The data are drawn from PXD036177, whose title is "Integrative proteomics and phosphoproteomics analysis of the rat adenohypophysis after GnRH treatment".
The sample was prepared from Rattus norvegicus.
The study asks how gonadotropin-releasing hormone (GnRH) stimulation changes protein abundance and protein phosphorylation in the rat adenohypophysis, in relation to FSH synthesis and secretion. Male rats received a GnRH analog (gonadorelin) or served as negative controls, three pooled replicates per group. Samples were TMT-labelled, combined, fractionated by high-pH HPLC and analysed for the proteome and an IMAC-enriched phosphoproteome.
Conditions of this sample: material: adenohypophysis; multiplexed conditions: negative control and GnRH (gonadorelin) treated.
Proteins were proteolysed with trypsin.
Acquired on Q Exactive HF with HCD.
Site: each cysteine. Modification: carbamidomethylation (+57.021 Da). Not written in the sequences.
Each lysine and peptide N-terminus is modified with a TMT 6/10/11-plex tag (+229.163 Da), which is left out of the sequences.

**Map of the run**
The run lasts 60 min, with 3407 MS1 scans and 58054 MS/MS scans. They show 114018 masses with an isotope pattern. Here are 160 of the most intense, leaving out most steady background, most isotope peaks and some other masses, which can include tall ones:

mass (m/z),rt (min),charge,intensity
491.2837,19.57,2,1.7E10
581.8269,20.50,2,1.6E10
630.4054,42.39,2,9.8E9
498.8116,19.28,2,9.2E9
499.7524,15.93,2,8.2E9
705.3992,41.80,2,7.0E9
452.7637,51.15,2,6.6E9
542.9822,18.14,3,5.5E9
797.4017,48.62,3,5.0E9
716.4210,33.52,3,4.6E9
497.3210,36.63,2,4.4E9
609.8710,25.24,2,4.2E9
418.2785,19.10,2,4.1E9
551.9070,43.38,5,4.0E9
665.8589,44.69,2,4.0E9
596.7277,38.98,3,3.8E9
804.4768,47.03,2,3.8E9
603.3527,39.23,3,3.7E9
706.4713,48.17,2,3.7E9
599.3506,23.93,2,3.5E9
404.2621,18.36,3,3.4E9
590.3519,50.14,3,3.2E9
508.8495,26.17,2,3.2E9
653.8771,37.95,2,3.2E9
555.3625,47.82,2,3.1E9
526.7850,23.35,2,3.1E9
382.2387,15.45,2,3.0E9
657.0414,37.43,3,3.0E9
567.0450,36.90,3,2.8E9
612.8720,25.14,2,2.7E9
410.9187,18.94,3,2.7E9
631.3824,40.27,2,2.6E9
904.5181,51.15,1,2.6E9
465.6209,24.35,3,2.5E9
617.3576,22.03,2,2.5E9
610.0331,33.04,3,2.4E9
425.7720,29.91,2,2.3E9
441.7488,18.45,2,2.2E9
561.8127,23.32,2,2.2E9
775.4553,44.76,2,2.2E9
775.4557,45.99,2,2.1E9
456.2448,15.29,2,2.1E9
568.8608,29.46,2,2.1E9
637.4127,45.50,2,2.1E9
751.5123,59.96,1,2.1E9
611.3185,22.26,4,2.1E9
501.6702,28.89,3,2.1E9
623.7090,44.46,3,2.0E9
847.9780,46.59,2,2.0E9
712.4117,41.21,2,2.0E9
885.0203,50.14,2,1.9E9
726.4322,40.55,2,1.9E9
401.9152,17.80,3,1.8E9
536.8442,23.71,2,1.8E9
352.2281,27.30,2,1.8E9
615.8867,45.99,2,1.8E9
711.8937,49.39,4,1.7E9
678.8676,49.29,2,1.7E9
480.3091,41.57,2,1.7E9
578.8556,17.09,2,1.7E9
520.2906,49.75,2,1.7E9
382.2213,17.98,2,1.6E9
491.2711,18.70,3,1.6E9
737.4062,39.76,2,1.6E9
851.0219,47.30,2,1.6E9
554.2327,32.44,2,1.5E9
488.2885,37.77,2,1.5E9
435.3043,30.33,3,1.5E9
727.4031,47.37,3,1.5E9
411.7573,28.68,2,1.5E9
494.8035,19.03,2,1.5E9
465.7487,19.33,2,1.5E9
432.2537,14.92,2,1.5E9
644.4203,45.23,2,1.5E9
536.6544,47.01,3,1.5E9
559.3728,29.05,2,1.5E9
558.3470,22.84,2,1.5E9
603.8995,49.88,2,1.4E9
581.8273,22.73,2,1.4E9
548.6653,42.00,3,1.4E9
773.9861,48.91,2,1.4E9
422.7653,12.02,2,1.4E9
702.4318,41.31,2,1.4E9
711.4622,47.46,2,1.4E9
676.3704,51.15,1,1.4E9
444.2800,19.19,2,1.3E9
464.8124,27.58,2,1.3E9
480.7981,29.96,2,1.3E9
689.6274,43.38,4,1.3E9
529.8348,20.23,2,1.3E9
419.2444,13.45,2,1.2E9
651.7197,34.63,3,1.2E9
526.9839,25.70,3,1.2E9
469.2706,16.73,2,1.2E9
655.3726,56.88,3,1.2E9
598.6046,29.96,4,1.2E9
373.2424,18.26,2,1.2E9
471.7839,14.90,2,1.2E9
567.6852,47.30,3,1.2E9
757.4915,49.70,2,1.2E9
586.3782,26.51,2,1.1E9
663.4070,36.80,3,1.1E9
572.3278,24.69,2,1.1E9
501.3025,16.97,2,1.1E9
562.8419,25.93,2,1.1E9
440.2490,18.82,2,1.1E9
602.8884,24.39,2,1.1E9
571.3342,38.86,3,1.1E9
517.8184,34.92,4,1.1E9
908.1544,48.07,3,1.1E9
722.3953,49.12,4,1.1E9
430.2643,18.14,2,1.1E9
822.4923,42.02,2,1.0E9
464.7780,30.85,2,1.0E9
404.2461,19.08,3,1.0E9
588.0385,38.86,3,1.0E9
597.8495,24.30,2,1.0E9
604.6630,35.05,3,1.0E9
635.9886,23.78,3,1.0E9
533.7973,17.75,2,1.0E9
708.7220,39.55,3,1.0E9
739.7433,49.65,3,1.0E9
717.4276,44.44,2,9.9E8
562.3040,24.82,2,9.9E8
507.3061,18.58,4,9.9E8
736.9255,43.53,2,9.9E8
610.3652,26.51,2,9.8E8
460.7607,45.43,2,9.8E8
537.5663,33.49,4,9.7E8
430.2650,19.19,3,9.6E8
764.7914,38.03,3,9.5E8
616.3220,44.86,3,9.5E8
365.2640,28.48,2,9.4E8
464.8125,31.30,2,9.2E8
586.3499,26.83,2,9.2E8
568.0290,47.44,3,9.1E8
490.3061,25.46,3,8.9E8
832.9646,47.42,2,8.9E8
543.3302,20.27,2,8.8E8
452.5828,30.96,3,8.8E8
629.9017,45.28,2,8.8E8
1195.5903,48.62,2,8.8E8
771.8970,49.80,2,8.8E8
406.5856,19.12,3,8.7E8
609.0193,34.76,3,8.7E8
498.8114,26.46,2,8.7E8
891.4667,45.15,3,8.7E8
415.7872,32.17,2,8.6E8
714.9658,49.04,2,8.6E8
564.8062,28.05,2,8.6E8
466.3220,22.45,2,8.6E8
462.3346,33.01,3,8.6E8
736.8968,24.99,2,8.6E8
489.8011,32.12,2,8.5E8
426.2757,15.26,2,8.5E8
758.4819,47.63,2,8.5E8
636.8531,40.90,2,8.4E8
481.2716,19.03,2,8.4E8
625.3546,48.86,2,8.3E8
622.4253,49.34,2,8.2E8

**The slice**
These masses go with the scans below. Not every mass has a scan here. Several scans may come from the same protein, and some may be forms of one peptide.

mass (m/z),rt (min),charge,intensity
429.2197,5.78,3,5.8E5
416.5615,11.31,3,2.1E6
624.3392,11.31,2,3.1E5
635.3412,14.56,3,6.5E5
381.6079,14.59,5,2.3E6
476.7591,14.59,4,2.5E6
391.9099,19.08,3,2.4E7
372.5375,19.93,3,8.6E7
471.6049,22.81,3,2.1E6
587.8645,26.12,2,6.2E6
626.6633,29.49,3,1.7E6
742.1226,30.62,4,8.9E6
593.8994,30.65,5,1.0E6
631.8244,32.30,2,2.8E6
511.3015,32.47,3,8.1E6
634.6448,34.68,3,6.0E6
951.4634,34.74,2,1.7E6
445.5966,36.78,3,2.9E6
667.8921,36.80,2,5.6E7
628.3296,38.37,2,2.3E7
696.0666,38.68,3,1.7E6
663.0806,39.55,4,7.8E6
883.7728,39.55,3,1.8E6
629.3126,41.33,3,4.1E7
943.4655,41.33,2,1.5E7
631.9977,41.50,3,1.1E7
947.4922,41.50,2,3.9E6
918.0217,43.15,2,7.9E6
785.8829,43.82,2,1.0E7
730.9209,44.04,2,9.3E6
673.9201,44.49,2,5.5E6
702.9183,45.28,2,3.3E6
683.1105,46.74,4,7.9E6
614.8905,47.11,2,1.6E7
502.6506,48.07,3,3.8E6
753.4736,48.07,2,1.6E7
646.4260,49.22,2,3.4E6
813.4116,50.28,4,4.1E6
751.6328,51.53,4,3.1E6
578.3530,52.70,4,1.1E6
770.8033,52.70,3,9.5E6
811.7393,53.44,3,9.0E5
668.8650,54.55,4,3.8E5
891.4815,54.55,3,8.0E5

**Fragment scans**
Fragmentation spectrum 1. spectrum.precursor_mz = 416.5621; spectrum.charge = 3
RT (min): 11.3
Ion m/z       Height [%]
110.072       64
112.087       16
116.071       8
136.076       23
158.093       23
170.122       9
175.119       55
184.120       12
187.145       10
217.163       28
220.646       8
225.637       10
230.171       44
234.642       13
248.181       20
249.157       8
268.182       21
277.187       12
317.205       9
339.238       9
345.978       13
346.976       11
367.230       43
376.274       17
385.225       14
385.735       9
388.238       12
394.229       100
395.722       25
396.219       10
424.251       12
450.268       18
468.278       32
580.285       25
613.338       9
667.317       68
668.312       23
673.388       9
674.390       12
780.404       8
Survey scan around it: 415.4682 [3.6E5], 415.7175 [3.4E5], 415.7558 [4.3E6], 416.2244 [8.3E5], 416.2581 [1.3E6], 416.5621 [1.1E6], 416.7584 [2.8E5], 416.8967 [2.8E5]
Candidate sequences:
1. HTLSYNQR (99%)
Fragment ions: 667.317 (y5), 110.072 (imm(H)), 175.119 (y1), 230.171 (tag ion), 367.230 (b1), 468.278 (b2), 580.285 (y4), 136.076 (imm(Y)), 158.093 (y1-NH3), 450.268 (b2-H2O), 112.087 (imm(R-NH3)), 234.642 (b2++), 184.120 (b1++), 225.637 (b2-H2O++), 339.238 (a1), 780.404 (y6)

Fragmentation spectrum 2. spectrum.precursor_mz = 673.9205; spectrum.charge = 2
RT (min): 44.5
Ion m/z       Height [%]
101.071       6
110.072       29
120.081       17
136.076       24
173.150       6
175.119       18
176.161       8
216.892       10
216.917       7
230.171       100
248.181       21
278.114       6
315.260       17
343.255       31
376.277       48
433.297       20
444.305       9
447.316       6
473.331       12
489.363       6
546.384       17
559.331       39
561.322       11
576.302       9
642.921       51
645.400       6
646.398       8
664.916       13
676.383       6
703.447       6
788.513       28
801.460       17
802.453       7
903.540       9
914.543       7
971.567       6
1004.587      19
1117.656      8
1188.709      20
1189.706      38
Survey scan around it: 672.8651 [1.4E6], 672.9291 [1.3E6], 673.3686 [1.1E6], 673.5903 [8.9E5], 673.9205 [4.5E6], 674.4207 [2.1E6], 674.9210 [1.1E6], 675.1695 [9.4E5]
Candidate sequences:
1. LTDLELGK (99%)
Fragment ions: 230.171 (tag ion), 376.277 (y1), 559.331 (b3), 343.255 (b1), 788.513 (y5), 433.297 (y2), 1004.587 (y7), 801.460 (b5), 315.260 (a1), 546.384 (y3), 664.916 (prec-H2O++), 444.305 (b2), 903.540 (y6), 914.543 (b6), 971.567 (b7)

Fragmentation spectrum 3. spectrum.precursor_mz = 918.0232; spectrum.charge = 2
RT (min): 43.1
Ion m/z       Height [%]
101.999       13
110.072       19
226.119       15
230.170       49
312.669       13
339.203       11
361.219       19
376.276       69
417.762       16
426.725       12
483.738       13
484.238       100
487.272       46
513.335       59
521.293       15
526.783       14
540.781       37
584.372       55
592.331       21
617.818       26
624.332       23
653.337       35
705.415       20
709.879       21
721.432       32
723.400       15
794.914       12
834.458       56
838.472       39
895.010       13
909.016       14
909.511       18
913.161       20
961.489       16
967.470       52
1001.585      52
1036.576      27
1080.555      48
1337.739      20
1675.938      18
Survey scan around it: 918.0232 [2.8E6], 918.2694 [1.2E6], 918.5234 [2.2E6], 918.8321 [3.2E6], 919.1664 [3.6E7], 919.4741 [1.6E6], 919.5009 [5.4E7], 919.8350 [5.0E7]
Candidate sequences:
1. SGFALEPSVENVK (90%)
Fragment ions: 376.276 (y1), 834.458 (b6), 1001.585 (y7), 230.170 (tag ion), 592.331 (b4), 705.415 (b5), 909.511 (prec-NH3++), 521.293 (b3), 909.016 (prec-H2O++)

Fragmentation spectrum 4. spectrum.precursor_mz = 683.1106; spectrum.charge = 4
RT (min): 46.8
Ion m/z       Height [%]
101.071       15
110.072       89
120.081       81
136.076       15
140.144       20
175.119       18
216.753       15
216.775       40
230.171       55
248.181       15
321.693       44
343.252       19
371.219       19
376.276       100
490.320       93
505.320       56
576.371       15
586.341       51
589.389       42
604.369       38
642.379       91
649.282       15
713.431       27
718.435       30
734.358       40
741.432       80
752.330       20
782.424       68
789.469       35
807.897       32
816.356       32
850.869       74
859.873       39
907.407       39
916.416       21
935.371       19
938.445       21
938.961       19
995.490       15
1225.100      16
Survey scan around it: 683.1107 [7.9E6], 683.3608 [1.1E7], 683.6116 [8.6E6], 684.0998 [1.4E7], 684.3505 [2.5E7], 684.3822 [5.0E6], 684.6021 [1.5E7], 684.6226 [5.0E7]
Candidate sequences:
1. LNFHPEQEDQFFNLVHEK (98%)
Fragment ions: 376.276 (y1), 642.379 (y3), 110.072 (imm(H)), 120.081 (imm(F)), 741.432 (b4), 505.320 (y2), 230.171 (tag ion), 321.693 (y3++), 734.358 (b10++), 604.369 (b3), 807.897 (b11++), 713.431 (a4), 938.445 (b13++), 343.252 (b1), 371.219 (b4++), 576.371 (a3), 101.071 (imm(Q))

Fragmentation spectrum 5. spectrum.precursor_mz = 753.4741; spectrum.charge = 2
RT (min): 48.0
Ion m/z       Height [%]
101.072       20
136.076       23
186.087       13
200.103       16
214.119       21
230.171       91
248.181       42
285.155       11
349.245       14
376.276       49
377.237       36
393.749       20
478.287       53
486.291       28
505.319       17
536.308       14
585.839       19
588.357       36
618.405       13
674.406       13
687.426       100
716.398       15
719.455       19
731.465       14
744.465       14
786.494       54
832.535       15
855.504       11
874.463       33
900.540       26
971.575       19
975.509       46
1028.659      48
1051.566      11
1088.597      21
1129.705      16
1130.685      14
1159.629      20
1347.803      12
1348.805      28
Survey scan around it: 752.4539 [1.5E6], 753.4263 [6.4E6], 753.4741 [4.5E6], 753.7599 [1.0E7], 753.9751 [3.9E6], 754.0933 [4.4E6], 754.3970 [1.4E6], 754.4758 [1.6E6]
Candidate sequences:
1. FTPVLTLEK (99%)
Fragment ions: 230.171 (tag ion), 478.287 (b2), 376.276 (y1), 1028.659 (y7), 377.237 (b1), 719.455 (y4), 505.319 (y2), 1129.705 (y8), 832.535 (y5), 744.465 (prec-H2O++), 349.245 (a1), 618.405 (y3), 674.406 (b4)

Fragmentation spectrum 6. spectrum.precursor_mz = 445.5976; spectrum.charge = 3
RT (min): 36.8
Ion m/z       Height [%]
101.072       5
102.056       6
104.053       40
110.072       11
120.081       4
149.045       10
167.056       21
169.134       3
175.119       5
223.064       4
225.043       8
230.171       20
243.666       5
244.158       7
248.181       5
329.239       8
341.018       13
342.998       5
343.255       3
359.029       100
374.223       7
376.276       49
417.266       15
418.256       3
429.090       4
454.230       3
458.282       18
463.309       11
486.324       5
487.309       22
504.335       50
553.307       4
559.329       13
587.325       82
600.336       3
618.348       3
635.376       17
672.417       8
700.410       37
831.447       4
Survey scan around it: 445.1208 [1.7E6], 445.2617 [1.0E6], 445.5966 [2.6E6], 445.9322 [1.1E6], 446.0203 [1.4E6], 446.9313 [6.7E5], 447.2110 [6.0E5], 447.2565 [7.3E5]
Candidate sequences:
1. VEEIMQK (99%)
Fragment ions: 587.325 (b3), 504.335 (y2), 376.276 (y1), 104.053 (imm(M)), 700.410 (b4), 487.309 (y2-NH3), 230.171 (tag ion), 458.282 (b2), 635.376 (y3), 559.329 (a3), 672.417 (a4), 329.239 (b1), 244.158 (y2-NH3++), 102.056 (imm(E)), 101.072 (imm(Q)), 486.324 (y2-H2O), 831.447 (b5), 618.348 (y3-NH3)

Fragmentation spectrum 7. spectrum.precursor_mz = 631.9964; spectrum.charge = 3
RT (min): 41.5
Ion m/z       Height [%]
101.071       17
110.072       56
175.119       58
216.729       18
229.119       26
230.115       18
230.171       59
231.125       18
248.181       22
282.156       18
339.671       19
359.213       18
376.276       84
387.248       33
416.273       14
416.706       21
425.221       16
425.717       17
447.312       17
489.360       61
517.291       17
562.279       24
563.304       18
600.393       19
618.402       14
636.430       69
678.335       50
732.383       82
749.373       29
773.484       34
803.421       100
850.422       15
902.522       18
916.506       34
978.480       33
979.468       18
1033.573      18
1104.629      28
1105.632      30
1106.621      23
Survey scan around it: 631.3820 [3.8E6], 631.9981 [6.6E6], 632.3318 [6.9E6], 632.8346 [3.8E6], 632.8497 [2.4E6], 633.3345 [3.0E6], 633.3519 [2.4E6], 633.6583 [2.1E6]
Candidate sequences:
1. SVM(+15.99)DATQIAGLNCLR (99%)
Fragment ions: 803.421 (y7), 732.383 (y6), 230.171 (tag ion), 175.119 (y1), 678.335 (b4), 916.506 (y8), 978.480 (b7), 749.373 (b5), 562.279 (y4), 563.304 (b3), 101.071 (imm(Q)), 850.422 (b6), 416.273 (b2)

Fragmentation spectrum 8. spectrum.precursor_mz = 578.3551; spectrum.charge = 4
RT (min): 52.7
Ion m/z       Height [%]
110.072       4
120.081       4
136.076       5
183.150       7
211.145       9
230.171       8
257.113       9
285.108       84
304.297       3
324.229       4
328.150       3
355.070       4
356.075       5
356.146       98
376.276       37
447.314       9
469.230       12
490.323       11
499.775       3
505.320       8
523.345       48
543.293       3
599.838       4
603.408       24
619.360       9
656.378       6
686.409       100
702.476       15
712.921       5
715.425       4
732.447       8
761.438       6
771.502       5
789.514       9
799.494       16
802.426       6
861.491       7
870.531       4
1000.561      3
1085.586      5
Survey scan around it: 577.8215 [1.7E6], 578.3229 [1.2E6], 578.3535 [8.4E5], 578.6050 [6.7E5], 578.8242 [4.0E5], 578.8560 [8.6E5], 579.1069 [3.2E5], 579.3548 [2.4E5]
Candidate sequences:
1. LFLVSPLIISHEINEK (99%)
Fragment ions: 376.276 (y1), 603.408 (b3), 702.476 (b4), 490.323 (b2), 619.360 (y3), 789.514 (b5), 230.171 (tag ion), 505.320 (y2), 732.447 (y4), 861.491 (y5), 761.438 (y11++), 656.378 (y9++), 771.502 (b5-H2O), 1085.586 (y7), 712.921 (y10++), 715.425 (y4-NH3), 599.838 (y8++), 110.072 (imm(H)), 120.081 (imm(F)), 324.229 (PLI internal), 499.775 (y6++), 543.293 (y7++)

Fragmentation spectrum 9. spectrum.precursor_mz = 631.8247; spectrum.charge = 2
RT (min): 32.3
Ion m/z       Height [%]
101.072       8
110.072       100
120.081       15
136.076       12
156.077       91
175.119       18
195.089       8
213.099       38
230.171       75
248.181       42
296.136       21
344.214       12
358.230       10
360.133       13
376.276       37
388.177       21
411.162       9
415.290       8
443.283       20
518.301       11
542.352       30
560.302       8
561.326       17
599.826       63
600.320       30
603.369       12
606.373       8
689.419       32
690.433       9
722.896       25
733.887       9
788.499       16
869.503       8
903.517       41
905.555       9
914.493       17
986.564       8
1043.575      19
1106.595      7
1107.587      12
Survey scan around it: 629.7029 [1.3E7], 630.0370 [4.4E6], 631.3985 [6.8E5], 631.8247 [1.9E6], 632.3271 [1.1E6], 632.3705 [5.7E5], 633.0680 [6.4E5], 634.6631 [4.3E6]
Candidate sequences:
1. NVVFVDM(+15.99)GH (99%)
Fragment ions: 110.072 (imm(H)), 156.077 (y1), 230.171 (tag ion), 599.826 (prec-CH4SO++), 903.517 (b6), 213.099 (y2), 689.419 (b4), 542.352 (b3), 296.136 (y3-CH4SO), 443.283 (b2), 1043.575 (b8-CH4SO), 120.081 (imm(F)), 360.133 (y3), 344.214 (b1), 411.162 (y4-CH4SO), 195.089 (y2-H2O), 415.290 (a2)

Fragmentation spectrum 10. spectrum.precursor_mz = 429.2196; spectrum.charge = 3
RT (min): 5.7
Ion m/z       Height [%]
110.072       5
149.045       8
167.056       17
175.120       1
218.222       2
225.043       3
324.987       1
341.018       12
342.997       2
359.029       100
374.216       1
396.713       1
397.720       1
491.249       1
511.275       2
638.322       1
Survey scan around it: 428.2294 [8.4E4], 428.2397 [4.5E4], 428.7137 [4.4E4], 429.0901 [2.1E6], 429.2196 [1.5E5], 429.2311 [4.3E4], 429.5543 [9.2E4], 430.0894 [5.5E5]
Candidate sequences:
1. CTFHHQAR (90%)
Fragment ions: 110.072 (imm(H)), 511.275 (y4), 374.216 (y3), 491.249 (b2), 175.120 (y1), 638.322 (b3)

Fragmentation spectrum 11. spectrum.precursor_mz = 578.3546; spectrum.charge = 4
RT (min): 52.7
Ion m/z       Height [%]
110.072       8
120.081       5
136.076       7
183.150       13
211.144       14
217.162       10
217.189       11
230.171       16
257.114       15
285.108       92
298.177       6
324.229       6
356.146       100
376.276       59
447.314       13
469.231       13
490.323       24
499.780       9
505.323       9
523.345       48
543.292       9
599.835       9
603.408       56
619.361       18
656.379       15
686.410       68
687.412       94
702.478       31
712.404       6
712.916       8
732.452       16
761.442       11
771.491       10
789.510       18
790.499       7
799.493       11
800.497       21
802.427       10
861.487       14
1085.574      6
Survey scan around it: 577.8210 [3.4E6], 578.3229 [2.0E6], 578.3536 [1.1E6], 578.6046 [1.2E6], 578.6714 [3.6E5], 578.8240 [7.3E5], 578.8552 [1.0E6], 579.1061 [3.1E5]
Same precursor as scan 8 and at about the same time. Recurring here: that scan's y5, y6++, y7, y7++, y8++, y9++, y10++ and y11++.
Candidate sequences:
1. LFLVSPLIISHEINEK (99%)
Fragment ions: 376.276 (y1), 603.408 (b3), 702.478 (b4), 490.323 (b2), 619.361 (y3), 789.510 (b5), 732.452 (y4), 230.171 (tag ion), 656.379 (y9++), 861.487 (y5), 761.442 (y11++), 771.491 (b5-H2O), 599.835 (y8++), 543.292 (y7++), 505.323 (y2), 499.780 (y6++), 712.916 (y10++), 110.072 (imm(H)), 298.177 (SPL internal), 1085.574 (y7), 324.229 (PLI internal), 120.081 (imm(F))

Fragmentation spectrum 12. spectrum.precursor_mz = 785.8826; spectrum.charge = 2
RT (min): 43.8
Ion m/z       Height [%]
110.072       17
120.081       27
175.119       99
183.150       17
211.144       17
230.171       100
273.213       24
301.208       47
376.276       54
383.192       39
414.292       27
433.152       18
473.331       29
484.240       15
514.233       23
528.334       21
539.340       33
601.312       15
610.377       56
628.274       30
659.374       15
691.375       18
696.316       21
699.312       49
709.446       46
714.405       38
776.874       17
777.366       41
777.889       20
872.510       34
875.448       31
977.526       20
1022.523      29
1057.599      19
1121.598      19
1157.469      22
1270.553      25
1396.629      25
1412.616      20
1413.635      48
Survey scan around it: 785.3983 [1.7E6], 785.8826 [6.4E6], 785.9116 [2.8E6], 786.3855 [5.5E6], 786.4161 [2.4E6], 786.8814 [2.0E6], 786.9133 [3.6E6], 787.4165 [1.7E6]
Candidate sequences:
1. ALNMSEFVCDR (99%)
Fragment ions: 230.171 (tag ion), 175.119 (y1), 301.208 (b1), 777.366 (prec-NH3++), 875.448 (b6), 1022.523 (b7), 414.292 (b2), 120.081 (imm(F)), 1396.629 (b10), 1270.553 (y10), 273.213 (a1), 1157.469 (y9), 528.334 (b3), 696.316 (y5), 1121.598 (b8), 433.152 (y3-NH3), 776.874 (prec-H2O++), 659.374 (b4)

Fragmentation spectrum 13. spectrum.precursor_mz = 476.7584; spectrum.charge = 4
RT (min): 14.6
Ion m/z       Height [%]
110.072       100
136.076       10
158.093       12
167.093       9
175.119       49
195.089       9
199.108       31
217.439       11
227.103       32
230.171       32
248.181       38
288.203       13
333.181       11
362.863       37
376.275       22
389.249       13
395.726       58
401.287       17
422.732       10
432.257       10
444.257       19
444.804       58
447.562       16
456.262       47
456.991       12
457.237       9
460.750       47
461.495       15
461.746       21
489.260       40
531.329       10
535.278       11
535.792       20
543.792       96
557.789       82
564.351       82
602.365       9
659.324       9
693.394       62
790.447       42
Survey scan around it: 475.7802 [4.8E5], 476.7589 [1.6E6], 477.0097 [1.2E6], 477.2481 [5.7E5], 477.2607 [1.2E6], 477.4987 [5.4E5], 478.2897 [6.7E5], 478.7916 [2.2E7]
Candidate sequences:
1. QRPGHDGHPEYLIR (99%)
Fragment ions: 110.072 (imm(H)), 564.351 (y4), 557.789 (b8++), 693.394 (y5), 395.726 (y6++), 175.119 (y1), 460.750 (b6++), 790.447 (y6), 489.260 (b7++), 227.103 (PE internal), 230.171 (tag ion), 199.108 (PE-CO internal), 401.287 (y3), 447.562 (b10+++), 288.203 (y2), 158.093 (y1-NH3), 136.076 (imm(Y)), 167.093 (GH-CO internal), 195.089 (GH internal)

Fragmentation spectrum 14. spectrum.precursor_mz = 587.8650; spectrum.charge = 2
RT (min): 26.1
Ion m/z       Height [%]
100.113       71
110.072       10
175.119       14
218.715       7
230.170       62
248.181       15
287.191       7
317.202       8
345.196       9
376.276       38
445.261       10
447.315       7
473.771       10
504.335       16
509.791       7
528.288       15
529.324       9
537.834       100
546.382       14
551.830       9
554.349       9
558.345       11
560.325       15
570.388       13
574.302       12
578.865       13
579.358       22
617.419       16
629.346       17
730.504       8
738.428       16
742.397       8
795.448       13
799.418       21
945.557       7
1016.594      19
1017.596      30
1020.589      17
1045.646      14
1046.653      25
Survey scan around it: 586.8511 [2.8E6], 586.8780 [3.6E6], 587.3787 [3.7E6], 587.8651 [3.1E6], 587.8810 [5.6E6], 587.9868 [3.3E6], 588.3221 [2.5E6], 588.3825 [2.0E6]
Candidate sequences:
1. GNLDVAK (98%)
Fragment ions: 230.170 (tag ion), 376.276 (y1), 629.346 (b4), 546.382 (y3), 447.315 (y2), 287.191 (b1)
Probable co-eluting peptide: GETGPAGPAGPIGPAGAR, 3+, precursor 587.99. Ions: 175.119 (y1), 528.288 (y6), 574.302 (b4), 738.428 (y8), 742.397 (b6), 795.448 (y9), 799.418 (b7)

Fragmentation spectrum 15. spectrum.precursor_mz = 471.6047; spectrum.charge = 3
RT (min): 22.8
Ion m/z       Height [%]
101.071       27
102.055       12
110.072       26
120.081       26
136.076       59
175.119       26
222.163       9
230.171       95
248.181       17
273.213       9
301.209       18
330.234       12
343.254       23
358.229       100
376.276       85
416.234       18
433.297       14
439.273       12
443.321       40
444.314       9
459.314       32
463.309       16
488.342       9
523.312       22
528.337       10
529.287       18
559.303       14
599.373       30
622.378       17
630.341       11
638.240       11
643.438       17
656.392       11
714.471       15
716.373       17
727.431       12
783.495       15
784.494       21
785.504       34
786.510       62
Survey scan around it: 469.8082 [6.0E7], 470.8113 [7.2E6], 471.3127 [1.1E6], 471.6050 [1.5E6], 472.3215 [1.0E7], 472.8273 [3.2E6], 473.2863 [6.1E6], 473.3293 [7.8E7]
Candidate sequences:
1. QIQQYM(+15.99)K (99%)
Fragment ions: 358.229 (b1), 230.171 (tag ion), 376.276 (y1), 136.076 (imm(Y)), 443.321 (a2), 459.314 (y2-CH4SO), 599.373 (b3), 101.071 (imm(Q)), 523.312 (y2), 622.378 (y3-CH4SO), 727.431 (b4), 330.234 (a1)

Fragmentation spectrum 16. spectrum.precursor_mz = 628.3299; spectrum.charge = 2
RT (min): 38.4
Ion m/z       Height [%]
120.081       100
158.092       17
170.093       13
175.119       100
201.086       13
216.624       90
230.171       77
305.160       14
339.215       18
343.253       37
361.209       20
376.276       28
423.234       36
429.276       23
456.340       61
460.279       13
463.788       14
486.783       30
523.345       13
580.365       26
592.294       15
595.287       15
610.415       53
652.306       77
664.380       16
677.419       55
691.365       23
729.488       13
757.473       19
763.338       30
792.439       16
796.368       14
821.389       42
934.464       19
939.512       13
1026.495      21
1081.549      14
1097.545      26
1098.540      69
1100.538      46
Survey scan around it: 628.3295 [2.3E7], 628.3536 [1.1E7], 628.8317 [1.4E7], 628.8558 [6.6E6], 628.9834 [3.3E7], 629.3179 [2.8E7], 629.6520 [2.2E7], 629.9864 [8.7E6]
Candidate sequences:
1. MVSCNIFR (99%)
Fragment ions: 175.119 (y1), 120.081 (imm(F)), 230.171 (tag ion), 821.389 (b5), 361.209 (b1), 934.464 (b6), 158.092 (y1-NH3), 305.160 (y2-NH3), 796.368 (y6), 1081.549 (b7), 460.279 (b2)
Probable co-eluting peptide: TM(+15.99)NVLAESDPGFK, 3+, precursor 628.34. Ions: 376.276 (y1), 523.345 (y2), 580.365 (y3), 592.294 (b3), 677.419 (y4), 691.365 (b4)

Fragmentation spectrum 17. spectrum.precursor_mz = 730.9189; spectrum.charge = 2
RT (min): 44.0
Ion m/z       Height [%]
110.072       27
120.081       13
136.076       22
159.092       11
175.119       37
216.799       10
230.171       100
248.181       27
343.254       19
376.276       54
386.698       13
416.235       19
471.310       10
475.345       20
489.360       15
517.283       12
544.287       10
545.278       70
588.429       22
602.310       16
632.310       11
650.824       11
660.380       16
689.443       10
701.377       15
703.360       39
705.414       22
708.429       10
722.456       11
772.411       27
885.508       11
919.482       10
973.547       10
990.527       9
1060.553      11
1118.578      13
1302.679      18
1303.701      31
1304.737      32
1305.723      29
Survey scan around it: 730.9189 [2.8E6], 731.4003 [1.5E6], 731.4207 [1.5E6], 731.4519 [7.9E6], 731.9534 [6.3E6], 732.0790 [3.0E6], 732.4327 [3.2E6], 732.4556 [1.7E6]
Candidate sequences:
1. LQAYPEELIR (99%)
Fragment ions: 230.171 (tag ion), 175.119 (y1), 705.414 (b4), 136.076 (imm(Y)), 343.254 (b1), 1118.578 (y9), 1060.553 (b7), 919.482 (y7), 471.310 (b2), 990.527 (y8)

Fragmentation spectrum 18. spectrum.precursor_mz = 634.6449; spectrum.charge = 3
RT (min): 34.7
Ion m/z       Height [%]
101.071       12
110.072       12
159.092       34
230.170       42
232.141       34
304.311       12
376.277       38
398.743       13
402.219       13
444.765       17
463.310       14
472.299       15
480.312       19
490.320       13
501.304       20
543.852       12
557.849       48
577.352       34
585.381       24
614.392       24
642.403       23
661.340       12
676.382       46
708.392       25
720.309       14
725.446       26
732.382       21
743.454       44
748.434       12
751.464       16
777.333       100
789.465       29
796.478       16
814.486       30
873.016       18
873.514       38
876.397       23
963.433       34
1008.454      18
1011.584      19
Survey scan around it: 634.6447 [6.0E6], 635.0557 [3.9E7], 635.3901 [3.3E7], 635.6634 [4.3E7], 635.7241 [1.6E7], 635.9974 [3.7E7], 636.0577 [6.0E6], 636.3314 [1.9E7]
Candidate sequences:
1. STNEAM(+15.99)EWMNSK (99%)
Fragment ions: 230.170 (tag ion), 376.277 (y1), 577.352 (y3), 159.092 (imm(W)), 708.392 (y4), 732.382 (b5), 1008.454 (b7), 463.310 (y2), 661.340 (b4)

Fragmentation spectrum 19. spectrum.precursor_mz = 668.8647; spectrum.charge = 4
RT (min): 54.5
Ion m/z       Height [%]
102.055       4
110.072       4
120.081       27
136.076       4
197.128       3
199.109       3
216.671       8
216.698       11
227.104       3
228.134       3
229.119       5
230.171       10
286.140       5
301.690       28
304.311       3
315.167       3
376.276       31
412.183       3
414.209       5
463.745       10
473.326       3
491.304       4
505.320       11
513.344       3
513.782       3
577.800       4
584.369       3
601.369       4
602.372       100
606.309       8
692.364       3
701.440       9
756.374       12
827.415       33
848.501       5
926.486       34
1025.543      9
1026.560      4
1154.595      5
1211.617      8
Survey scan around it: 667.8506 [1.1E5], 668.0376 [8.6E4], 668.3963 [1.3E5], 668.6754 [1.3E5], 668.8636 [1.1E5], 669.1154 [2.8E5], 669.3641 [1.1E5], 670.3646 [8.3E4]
Candidate sequences:
1. YFSEAVVEGLASDGGLFVPEK (99%)
Fragment ions: 602.372 (y3), 926.486 (b6), 827.415 (b5), 376.276 (y1), 301.690 (y3++), 120.081 (imm(F)), 756.374 (b4), 505.320 (y2), 230.171 (tag ion), 701.440 (y4), 1025.543 (b7), 1211.617 (b9), 229.119 (VE internal), 848.501 (y5), 286.140 (VEG internal), 1154.595 (b8), 136.076 (imm(Y)), 102.055 (imm(E)), 227.104 (PE internal), 199.109 (PE-CO internal), 197.128 (VP internal), 228.134 (GGL internal)

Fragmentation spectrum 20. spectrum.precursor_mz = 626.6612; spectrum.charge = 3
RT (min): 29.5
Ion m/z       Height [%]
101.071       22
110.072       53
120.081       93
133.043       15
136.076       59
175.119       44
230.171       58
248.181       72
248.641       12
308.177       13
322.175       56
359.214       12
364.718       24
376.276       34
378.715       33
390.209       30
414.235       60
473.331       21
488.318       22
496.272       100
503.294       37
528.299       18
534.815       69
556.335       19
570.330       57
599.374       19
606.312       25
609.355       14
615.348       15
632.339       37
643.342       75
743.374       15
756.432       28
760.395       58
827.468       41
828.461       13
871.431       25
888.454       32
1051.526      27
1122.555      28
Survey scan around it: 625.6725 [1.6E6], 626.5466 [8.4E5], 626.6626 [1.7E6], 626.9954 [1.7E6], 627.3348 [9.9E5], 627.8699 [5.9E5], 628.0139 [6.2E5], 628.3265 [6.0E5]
Candidate sequences:
1. EHFIAYQQEISQR (99%)
Fragment ions: 496.272 (b2), 120.081 (imm(F)), 643.342 (b3), 414.235 (b5++), 136.076 (imm(Y)), 230.171 (tag ion), 760.395 (y6), 322.175 (b3++), 110.072 (imm(H)), 175.119 (y1), 827.468 (b5), 632.339 (y5), 503.294 (y4), 378.715 (b4++), 888.454 (y7), 390.209 (y3), 756.432 (b4), 1122.555 (y9), 1051.526 (y8), 871.431 (y7-NH3), 101.071 (imm(Q)), 743.374 (y6-NH3), 615.348 (a3), 359.214 (b1), 248.641 (b2++)

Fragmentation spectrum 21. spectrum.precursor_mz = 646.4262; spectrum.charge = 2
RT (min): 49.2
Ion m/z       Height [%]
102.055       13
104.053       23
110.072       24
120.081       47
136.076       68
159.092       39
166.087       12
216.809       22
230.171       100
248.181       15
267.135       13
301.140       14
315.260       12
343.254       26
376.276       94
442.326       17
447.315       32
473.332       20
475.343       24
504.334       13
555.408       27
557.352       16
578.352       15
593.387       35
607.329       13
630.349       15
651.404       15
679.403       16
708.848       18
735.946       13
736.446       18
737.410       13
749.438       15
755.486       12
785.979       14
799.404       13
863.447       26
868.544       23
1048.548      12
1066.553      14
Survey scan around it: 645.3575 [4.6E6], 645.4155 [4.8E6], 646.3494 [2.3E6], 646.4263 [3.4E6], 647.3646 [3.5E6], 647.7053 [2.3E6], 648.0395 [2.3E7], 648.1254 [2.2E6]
Candidate sequences:
1. LVDFIVK (98%)
Fragment ions: 230.171 (tag ion), 376.276 (y1), 120.081 (imm(F)), 343.254 (b1), 475.343 (y2), 442.326 (b2), 557.352 (b3), 315.260 (a1)

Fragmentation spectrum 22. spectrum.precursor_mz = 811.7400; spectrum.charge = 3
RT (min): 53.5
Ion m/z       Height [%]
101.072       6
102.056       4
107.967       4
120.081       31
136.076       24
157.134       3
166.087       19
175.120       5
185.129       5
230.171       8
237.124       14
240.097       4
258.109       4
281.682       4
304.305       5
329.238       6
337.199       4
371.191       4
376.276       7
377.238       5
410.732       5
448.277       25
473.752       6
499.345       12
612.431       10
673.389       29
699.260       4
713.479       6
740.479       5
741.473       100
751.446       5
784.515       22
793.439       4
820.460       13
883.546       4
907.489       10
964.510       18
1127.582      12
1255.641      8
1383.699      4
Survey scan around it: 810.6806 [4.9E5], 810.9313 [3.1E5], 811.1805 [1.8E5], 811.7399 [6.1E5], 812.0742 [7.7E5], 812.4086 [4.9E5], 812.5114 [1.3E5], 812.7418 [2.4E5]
Candidate sequences:
1. FAPQFSGYQQQDSQELLAF (99%)
Fragment ions: 120.081 (imm(F)), 673.389 (b4), 448.277 (b2), 136.076 (imm(Y)), 166.087 (y1), 964.510 (b7), 237.124 (y2), 820.460 (b5), 1127.582 (b8), 907.489 (b6), 1255.641 (b9), 230.171 (tag ion), 101.072 (imm(Q)), 185.129 (LA internal), 377.238 (b1), 371.191 (QEL internal), 240.097 (QE-H2O internal), 258.109 (QE internal), 102.056 (imm(E)), 1383.699 (b10), 157.134 (LA-CO internal)

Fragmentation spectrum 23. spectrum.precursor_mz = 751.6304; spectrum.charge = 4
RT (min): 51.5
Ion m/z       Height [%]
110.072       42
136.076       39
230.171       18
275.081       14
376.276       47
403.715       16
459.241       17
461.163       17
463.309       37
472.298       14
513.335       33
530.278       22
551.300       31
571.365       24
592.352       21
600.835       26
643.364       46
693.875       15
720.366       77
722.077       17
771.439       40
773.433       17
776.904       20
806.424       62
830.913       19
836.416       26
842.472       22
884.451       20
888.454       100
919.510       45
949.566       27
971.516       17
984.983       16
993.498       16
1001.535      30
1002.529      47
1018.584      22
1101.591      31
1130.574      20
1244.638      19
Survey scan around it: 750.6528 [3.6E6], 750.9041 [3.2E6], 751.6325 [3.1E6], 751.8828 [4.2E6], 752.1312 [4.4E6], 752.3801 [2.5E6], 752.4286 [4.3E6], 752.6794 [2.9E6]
Candidate sequences:
1. LEVSDDLENVCNWVVDTCLHK (99%)
Fragment ions: 888.454 (b6), 1002.529 (y6), 376.276 (y1), 110.072 (imm(H)), 513.335 (y2), 551.300 (y7++), 1101.591 (y7), 1001.535 (b7), 600.835 (y8++), 571.365 (b3), 1130.574 (b8), 830.913 (y11++), 230.171 (tag ion), 461.163 (CNW internal), 773.433 (b5), 693.875 (y9++), 275.081 (CN internal), 472.298 (b2)

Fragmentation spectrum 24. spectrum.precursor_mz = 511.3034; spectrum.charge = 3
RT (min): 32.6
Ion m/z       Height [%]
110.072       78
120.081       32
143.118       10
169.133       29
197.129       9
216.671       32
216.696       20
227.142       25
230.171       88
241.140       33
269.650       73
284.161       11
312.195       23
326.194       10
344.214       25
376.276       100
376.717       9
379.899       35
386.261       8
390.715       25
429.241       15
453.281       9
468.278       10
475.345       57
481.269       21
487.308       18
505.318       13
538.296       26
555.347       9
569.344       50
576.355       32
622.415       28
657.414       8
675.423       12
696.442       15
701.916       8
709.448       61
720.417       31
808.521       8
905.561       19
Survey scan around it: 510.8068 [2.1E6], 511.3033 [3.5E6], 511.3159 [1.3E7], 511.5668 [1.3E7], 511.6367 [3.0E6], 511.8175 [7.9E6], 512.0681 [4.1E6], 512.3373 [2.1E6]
Candidate sequences:
1. LFTEHVAEK (80%)
Fragment ions: 376.276 (y1), 230.171 (tag ion), 110.072 (imm(H)), 576.355 (y3), 120.081 (imm(F)), 720.417 (b4), 487.308 (y2-H2O), 429.241 (b5++), 505.318 (y2), 675.423 (y4), 657.414 (y4-H2O)
Probable co-eluting peptide: NHGLEKPVSFVK, 4+, precursor 511.32. Ions: 475.345 (y2), 481.269 (b2), 538.296 (b3), 622.415 (y3), 709.448 (y4), 905.561 (y6)

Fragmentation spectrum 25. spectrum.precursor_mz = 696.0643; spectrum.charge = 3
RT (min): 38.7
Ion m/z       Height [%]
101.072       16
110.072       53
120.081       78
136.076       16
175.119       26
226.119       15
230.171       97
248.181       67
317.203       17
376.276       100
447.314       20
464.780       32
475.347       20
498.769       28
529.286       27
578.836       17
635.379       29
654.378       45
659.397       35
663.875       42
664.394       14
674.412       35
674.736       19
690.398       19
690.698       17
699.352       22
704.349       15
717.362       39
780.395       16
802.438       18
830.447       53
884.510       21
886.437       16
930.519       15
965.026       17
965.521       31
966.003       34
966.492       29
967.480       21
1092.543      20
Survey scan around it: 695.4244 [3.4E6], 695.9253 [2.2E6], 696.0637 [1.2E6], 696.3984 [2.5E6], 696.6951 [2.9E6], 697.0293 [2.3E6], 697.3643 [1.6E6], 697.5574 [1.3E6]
Candidate sequences:
1. KPEDEVLICIQQR (70%)
Fragment ions: 230.171 (tag ion), 464.780 (b4++), 635.379 (b7++), 175.119 (y1), 578.836 (b6++), 101.072 (imm(Q)), 930.519 (y7), 704.349 (y5)

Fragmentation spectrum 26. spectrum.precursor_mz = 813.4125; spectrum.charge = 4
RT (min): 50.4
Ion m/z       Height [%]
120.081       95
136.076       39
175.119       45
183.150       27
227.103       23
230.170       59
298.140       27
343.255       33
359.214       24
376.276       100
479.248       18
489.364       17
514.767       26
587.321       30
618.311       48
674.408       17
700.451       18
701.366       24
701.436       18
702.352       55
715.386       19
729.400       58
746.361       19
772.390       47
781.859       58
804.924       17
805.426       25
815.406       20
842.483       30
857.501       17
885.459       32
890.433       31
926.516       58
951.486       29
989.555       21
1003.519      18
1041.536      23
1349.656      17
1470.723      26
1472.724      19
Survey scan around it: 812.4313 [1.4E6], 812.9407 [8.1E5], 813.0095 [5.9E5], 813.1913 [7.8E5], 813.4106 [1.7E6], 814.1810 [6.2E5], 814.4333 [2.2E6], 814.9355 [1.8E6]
Candidate sequences:
1. ICDPGLTSFEPEALGNLVEGM(+15.99)DFHK (90%)
Fragment ions: 376.276 (y1), 120.081 (imm(F)), 230.170 (tag ion), 618.311 (b3), 772.390 (b5), 343.255 (b1), 951.486 (y15++), 298.140 (PEA internal), 1349.656 (b10)

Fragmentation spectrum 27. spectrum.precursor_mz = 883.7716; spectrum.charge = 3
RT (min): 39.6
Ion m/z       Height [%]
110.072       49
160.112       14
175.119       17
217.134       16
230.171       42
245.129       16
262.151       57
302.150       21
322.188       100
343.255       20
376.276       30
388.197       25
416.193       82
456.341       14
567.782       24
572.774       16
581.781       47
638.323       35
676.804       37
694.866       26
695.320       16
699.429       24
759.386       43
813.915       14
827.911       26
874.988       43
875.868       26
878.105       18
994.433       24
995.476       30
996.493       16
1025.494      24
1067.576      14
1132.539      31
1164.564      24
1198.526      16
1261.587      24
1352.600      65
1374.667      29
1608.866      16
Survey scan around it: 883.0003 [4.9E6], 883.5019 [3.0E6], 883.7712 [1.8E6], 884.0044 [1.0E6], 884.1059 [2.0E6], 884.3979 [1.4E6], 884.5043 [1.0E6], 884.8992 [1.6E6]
Candidate sequences:
1. VANYCSTHLLEHITTNEDFR (90%)
Fragment ions: 322.188 (y2), 110.072 (imm(H)), 581.781 (b8++), 759.386 (b11++), 230.171 (tag ion), 638.323 (b9++), 1132.539 (y9), 995.476 (y8), 1374.667 (y11), 827.911 (b12++), 694.866 (b10++), 1164.564 (b18++), 1261.587 (y10), 1025.494 (b7), 175.119 (y1), 572.774 (b8-H2O++)

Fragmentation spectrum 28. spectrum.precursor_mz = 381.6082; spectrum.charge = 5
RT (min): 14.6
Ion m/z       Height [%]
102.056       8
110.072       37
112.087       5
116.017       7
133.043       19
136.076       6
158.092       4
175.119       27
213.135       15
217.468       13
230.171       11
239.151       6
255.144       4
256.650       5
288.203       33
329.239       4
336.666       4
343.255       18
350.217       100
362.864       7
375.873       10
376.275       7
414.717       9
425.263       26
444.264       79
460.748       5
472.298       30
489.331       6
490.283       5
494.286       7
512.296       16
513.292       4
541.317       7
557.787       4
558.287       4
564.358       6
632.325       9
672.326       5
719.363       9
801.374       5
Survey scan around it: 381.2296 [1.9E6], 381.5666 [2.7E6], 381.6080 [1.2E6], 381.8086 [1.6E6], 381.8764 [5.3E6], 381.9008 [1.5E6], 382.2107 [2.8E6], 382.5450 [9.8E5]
The same neutral mass as scan 13, at another charge and at about the same time. Recurring here: that scan's b6++, b8++, y1 and y2.
Candidate sequences:
1. QRPGHDGHPEYLIR (90%)
Fragment ions: 110.072 (imm(H)), 288.203 (y2), 175.119 (y1), 230.171 (tag ion), 102.056 (imm(E)), 136.076 (imm(Y)), 112.087 (imm(R-NH3)), 460.748 (b6++), 558.287 (b8++ 13C), 158.092 (y1-NH3), 557.787 (b8++)
Probable co-eluting peptide: IECSHIR, 3+, precursor 381.88. Ions: 425.263 (y3), 472.298 (b2), 512.296 (y4), 632.325 (b3), 672.326 (y5), 719.363 (b4)

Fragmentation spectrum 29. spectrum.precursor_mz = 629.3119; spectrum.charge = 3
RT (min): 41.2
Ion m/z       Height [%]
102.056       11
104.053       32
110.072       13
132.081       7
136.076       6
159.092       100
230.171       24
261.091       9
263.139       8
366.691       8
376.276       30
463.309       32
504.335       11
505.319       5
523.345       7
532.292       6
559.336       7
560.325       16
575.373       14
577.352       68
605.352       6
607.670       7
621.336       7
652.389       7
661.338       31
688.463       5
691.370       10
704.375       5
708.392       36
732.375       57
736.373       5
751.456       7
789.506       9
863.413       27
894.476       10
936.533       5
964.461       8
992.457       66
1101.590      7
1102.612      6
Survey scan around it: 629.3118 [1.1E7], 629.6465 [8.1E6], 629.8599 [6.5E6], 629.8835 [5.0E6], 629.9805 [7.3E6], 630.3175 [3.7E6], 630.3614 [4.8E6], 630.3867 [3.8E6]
Compared with scan 18, this peptide measures about 16.00 Da lighter. Recurring here: that scan's b4, b5, y1, y2, y3 and y4. Shifted by that mass: that scan's b7 to 992.457.
Candidate sequences:
1. STNEAMEWMNSK (99%)
Fragment ions: 159.092 (imm(W)), 577.352 (y3), 992.457 (b7), 732.375 (b5), 708.392 (y4), 463.309 (y2), 104.053 (imm(M)), 661.338 (b4), 376.276 (y1), 863.413 (b6), 230.171 (tag ion), 560.325 (y3-NH3), 102.056 (imm(E)), 894.476 (y5), 691.370 (y4-NH3), 261.091 (ME internal), 964.461 (a7), 559.336 (y3-H2O), 532.292 (b3), 704.375 (a5)

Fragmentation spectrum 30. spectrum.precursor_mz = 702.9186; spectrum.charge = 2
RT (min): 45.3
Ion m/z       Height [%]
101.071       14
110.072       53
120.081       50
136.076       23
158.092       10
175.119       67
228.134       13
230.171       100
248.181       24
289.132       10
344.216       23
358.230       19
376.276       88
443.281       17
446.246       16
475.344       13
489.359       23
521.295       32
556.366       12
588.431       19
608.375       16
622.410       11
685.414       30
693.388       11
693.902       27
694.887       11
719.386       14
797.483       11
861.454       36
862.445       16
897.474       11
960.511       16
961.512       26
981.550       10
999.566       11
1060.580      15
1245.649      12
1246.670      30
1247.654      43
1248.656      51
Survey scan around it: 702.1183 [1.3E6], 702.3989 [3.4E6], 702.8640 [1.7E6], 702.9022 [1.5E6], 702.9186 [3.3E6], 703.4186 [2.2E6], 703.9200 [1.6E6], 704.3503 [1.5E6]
Candidate sequences:
1. SERKAAER (55%)
Fragment ions: 230.171 (tag ion), 175.119 (y1), 693.902 (prec-H2O++), 446.246 (b2), 158.092 (y1-NH3)
Probable co-eluting peptide: NVLELSNVMR, 2+, precursor 702.40. Ions: 443.281 (b2), 556.366 (b3), 719.386 (y6), 961.512 (y8), 999.566 (b7), 1060.580 (y9)

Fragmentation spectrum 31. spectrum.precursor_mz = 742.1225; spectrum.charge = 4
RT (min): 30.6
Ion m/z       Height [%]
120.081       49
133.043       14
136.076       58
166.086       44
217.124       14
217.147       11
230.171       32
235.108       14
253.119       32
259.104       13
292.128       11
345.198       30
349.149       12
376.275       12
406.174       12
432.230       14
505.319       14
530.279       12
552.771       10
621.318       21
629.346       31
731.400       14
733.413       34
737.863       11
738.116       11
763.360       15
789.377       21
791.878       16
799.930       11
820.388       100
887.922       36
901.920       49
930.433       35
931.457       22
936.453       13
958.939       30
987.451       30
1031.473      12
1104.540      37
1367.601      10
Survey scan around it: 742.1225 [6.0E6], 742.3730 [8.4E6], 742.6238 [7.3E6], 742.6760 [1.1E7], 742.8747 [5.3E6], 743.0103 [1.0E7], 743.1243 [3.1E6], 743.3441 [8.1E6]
Candidate sequences:
1. N(+0.98)GQVCFSTQDHKPCNPMEK (99%)
Fragment ions: 120.081 (imm(F)), 1104.540 (y7), 733.413 (y4), 230.171 (tag ion), 629.346 (b4), 345.198 (b1), 931.457 (b12++), 789.377 (b5), 621.318 (b12+++), 731.400 (y8++), 505.319 (y2), 133.043 (imm(C(cam))), 936.453 (b6), 530.279 (b3), 376.275 (y1), 737.863 (prec-NH3++++), 799.930 (y9++), 738.116 (prec-NH3++++ 13C), 552.771 (y7++), 1367.601 (b10)

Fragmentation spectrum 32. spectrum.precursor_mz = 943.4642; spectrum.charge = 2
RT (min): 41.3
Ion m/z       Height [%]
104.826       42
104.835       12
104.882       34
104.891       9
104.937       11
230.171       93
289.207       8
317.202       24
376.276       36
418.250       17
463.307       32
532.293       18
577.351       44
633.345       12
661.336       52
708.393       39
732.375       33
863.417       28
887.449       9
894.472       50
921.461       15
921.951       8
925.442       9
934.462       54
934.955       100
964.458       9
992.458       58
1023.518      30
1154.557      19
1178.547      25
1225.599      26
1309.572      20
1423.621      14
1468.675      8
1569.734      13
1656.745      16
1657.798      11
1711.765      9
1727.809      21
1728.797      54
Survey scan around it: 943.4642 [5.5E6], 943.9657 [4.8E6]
Same neutral mass as scan 29, at another charge and at about the same time. Recurring here: that scan's b5, b6, b7, y1, y2, y3, y4 and y5.
Candidate sequences:
1. STNEAMEWMNSK (99%)
Fragment ions: 934.955 (prec-NH3++), 230.171 (tag ion), 992.458 (b7), 934.462 (prec-H2O++), 661.336 (b4), 894.472 (y5), 577.351 (y3), 708.393 (y4), 376.276 (y1), 732.375 (b5), 463.307 (y2), 1023.518 (y6), 863.417 (b6), 1225.599 (y8), 1178.547 (b8), 317.202 (b1), 1309.572 (b9), 1154.557 (y7), 532.293 (b3), 418.250 (b2), 1423.621 (b10), 1569.734 (y11), 633.345 (a4), 964.458 (a7), 1468.675 (y10), 289.207 (a1)

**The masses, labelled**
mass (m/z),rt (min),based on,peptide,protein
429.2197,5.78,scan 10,CTFHHQAR,Cul9
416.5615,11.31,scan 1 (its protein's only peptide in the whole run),HTLSYNQR,Smc6 (rests on one peptide)
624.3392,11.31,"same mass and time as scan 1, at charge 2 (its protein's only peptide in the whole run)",HTLSYNQR,Smc6 (rests on one peptide)
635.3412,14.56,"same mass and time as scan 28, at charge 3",QRPGHDGHPEYLIR,Cul9
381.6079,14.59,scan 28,QRPGHDGHPEYLIR,Cul9
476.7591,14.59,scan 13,QRPGHDGHPEYLIR,Cul9
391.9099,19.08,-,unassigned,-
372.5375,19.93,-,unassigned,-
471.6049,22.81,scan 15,QIQQYM(+15.99)K,Hspa4
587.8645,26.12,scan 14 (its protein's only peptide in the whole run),GNLDVAK,Major urinary protein (P02761) (rests on one peptide)
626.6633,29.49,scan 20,EHFIAYQQEISQR,Vps54
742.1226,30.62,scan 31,N(+0.98)GQVCFSTQDHKPCNPMEK,Ppm1b
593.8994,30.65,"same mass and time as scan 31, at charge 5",N(+0.98)GQVCFSTQDHKPCNPMEK,Ppm1b
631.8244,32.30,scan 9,NVVFVDM(+15.99)GH,Hspa4
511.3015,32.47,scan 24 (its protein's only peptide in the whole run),LFTEHVAEK (uncertain),"Cacul1, if the peptide is right (rests on one peptide)"
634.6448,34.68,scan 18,STNEAM(+15.99)EWMNSK,Hspa4
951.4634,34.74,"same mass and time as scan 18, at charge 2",STNEAM(+15.99)EWMNSK,Hspa4
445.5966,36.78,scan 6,VEEIMQK,Ppm1b
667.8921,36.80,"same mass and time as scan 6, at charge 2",VEEIMQK,Ppm1b
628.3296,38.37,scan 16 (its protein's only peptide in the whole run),MVSCNIFR,Ppp2r5e (rests on one peptide)
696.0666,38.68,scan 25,KPEDEVLICIQQR (uncertain),"Capn5, if the peptide is right"
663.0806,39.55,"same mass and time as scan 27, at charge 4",VANYCSTHLLEHITTNEDFR,Ppm1b
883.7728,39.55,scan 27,VANYCSTHLLEHITTNEDFR,Ppm1b
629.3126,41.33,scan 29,STNEAMEWMNSK,Hspa4
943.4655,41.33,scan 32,STNEAMEWMNSK,Hspa4
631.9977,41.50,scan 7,SVM(+15.99)DATQIAGLNCLR,Hspa4
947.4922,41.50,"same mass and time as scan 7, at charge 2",SVM(+15.99)DATQIAGLNCLR,Hspa4
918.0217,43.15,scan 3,SGFALEPSVENVK,Ppm1b
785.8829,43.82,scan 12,ALNMSEFVCDR,Usp4
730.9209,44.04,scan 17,LQAYPEELIR,Cul9
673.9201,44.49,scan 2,LTDLELGK,Vps54
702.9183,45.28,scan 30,SERKAAER (uncertain),-
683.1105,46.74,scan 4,LNFHPEQEDQFFNLVHEK,Tbrg4
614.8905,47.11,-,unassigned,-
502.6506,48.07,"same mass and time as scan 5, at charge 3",FTPVLTLEK,Kcnj5
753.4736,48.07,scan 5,FTPVLTLEK,Kcnj5
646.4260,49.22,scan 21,LVDFIVK,Pwwp4
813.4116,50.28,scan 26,ICDPGLTSFEPEALGNLVEGM(+15.99)DFHK,Camk2g
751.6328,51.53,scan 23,LEVSDDLENVCNWVVDTCLHK,Ppm1b
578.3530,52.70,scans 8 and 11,LFLVSPLIISHEINEK,Kcnj5
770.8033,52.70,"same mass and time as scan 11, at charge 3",LFLVSPLIISHEINEK,Kcnj5
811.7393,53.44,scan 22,FAPQFSGYQQQDSQELLAF,Usp4
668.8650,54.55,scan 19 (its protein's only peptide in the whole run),YFSEAVVEGLASDGGLFVPEK,Thnsl1 (rests on one peptide)
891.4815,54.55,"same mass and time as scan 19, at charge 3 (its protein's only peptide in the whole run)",YFSEAVVEGLASDGGLFVPEK,Thnsl1 (rests on one peptide)

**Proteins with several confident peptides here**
- Scans 2 and 20: 2 peptides of Vacuolar protein sorting-associated protein 54 (Vps54, Q9JMK8). These scans cover residues 103-115 and 575-582 of its 965 residues.
- Scans 3, 6, 23, 27 and 31: 5 peptides of Protein phosphatase 1B (Ppm1b, P35815). These scans cover residues 67-86, 91-103, 159-177, 262-282 and 320-326 of its 390 residues.
- Scans 5, 8 and 11: 2 peptides of G protein-activated inward rectifier potassium channel 4 (Kcnj5, P48548). These scans cover residues 268-283 and 333-341 of its 419 residues.
- Scans 7, 9, 15, 18, 29 and 32: 4 peptides of Heat shock 70 kDa protein 4 (Hspa4, O88600). These scans cover residues 155-169, 197-205, 705-711 and 737-748 of its 840 residues.
- Scans 10, 13, 17 and 28: 3 peptides of Cullin-9 (Cul9, A0A0G2K652). These scans cover residues 18-41 and 2321-2328 of its 2541 residues.
- Scans 12 and 22: 2 peptides of Ubiquitin carboxyl-terminal hydrolase 4 (Usp4, B2GUZ1). These scans cover residues 382-400 and 846-856 of its 961 residues.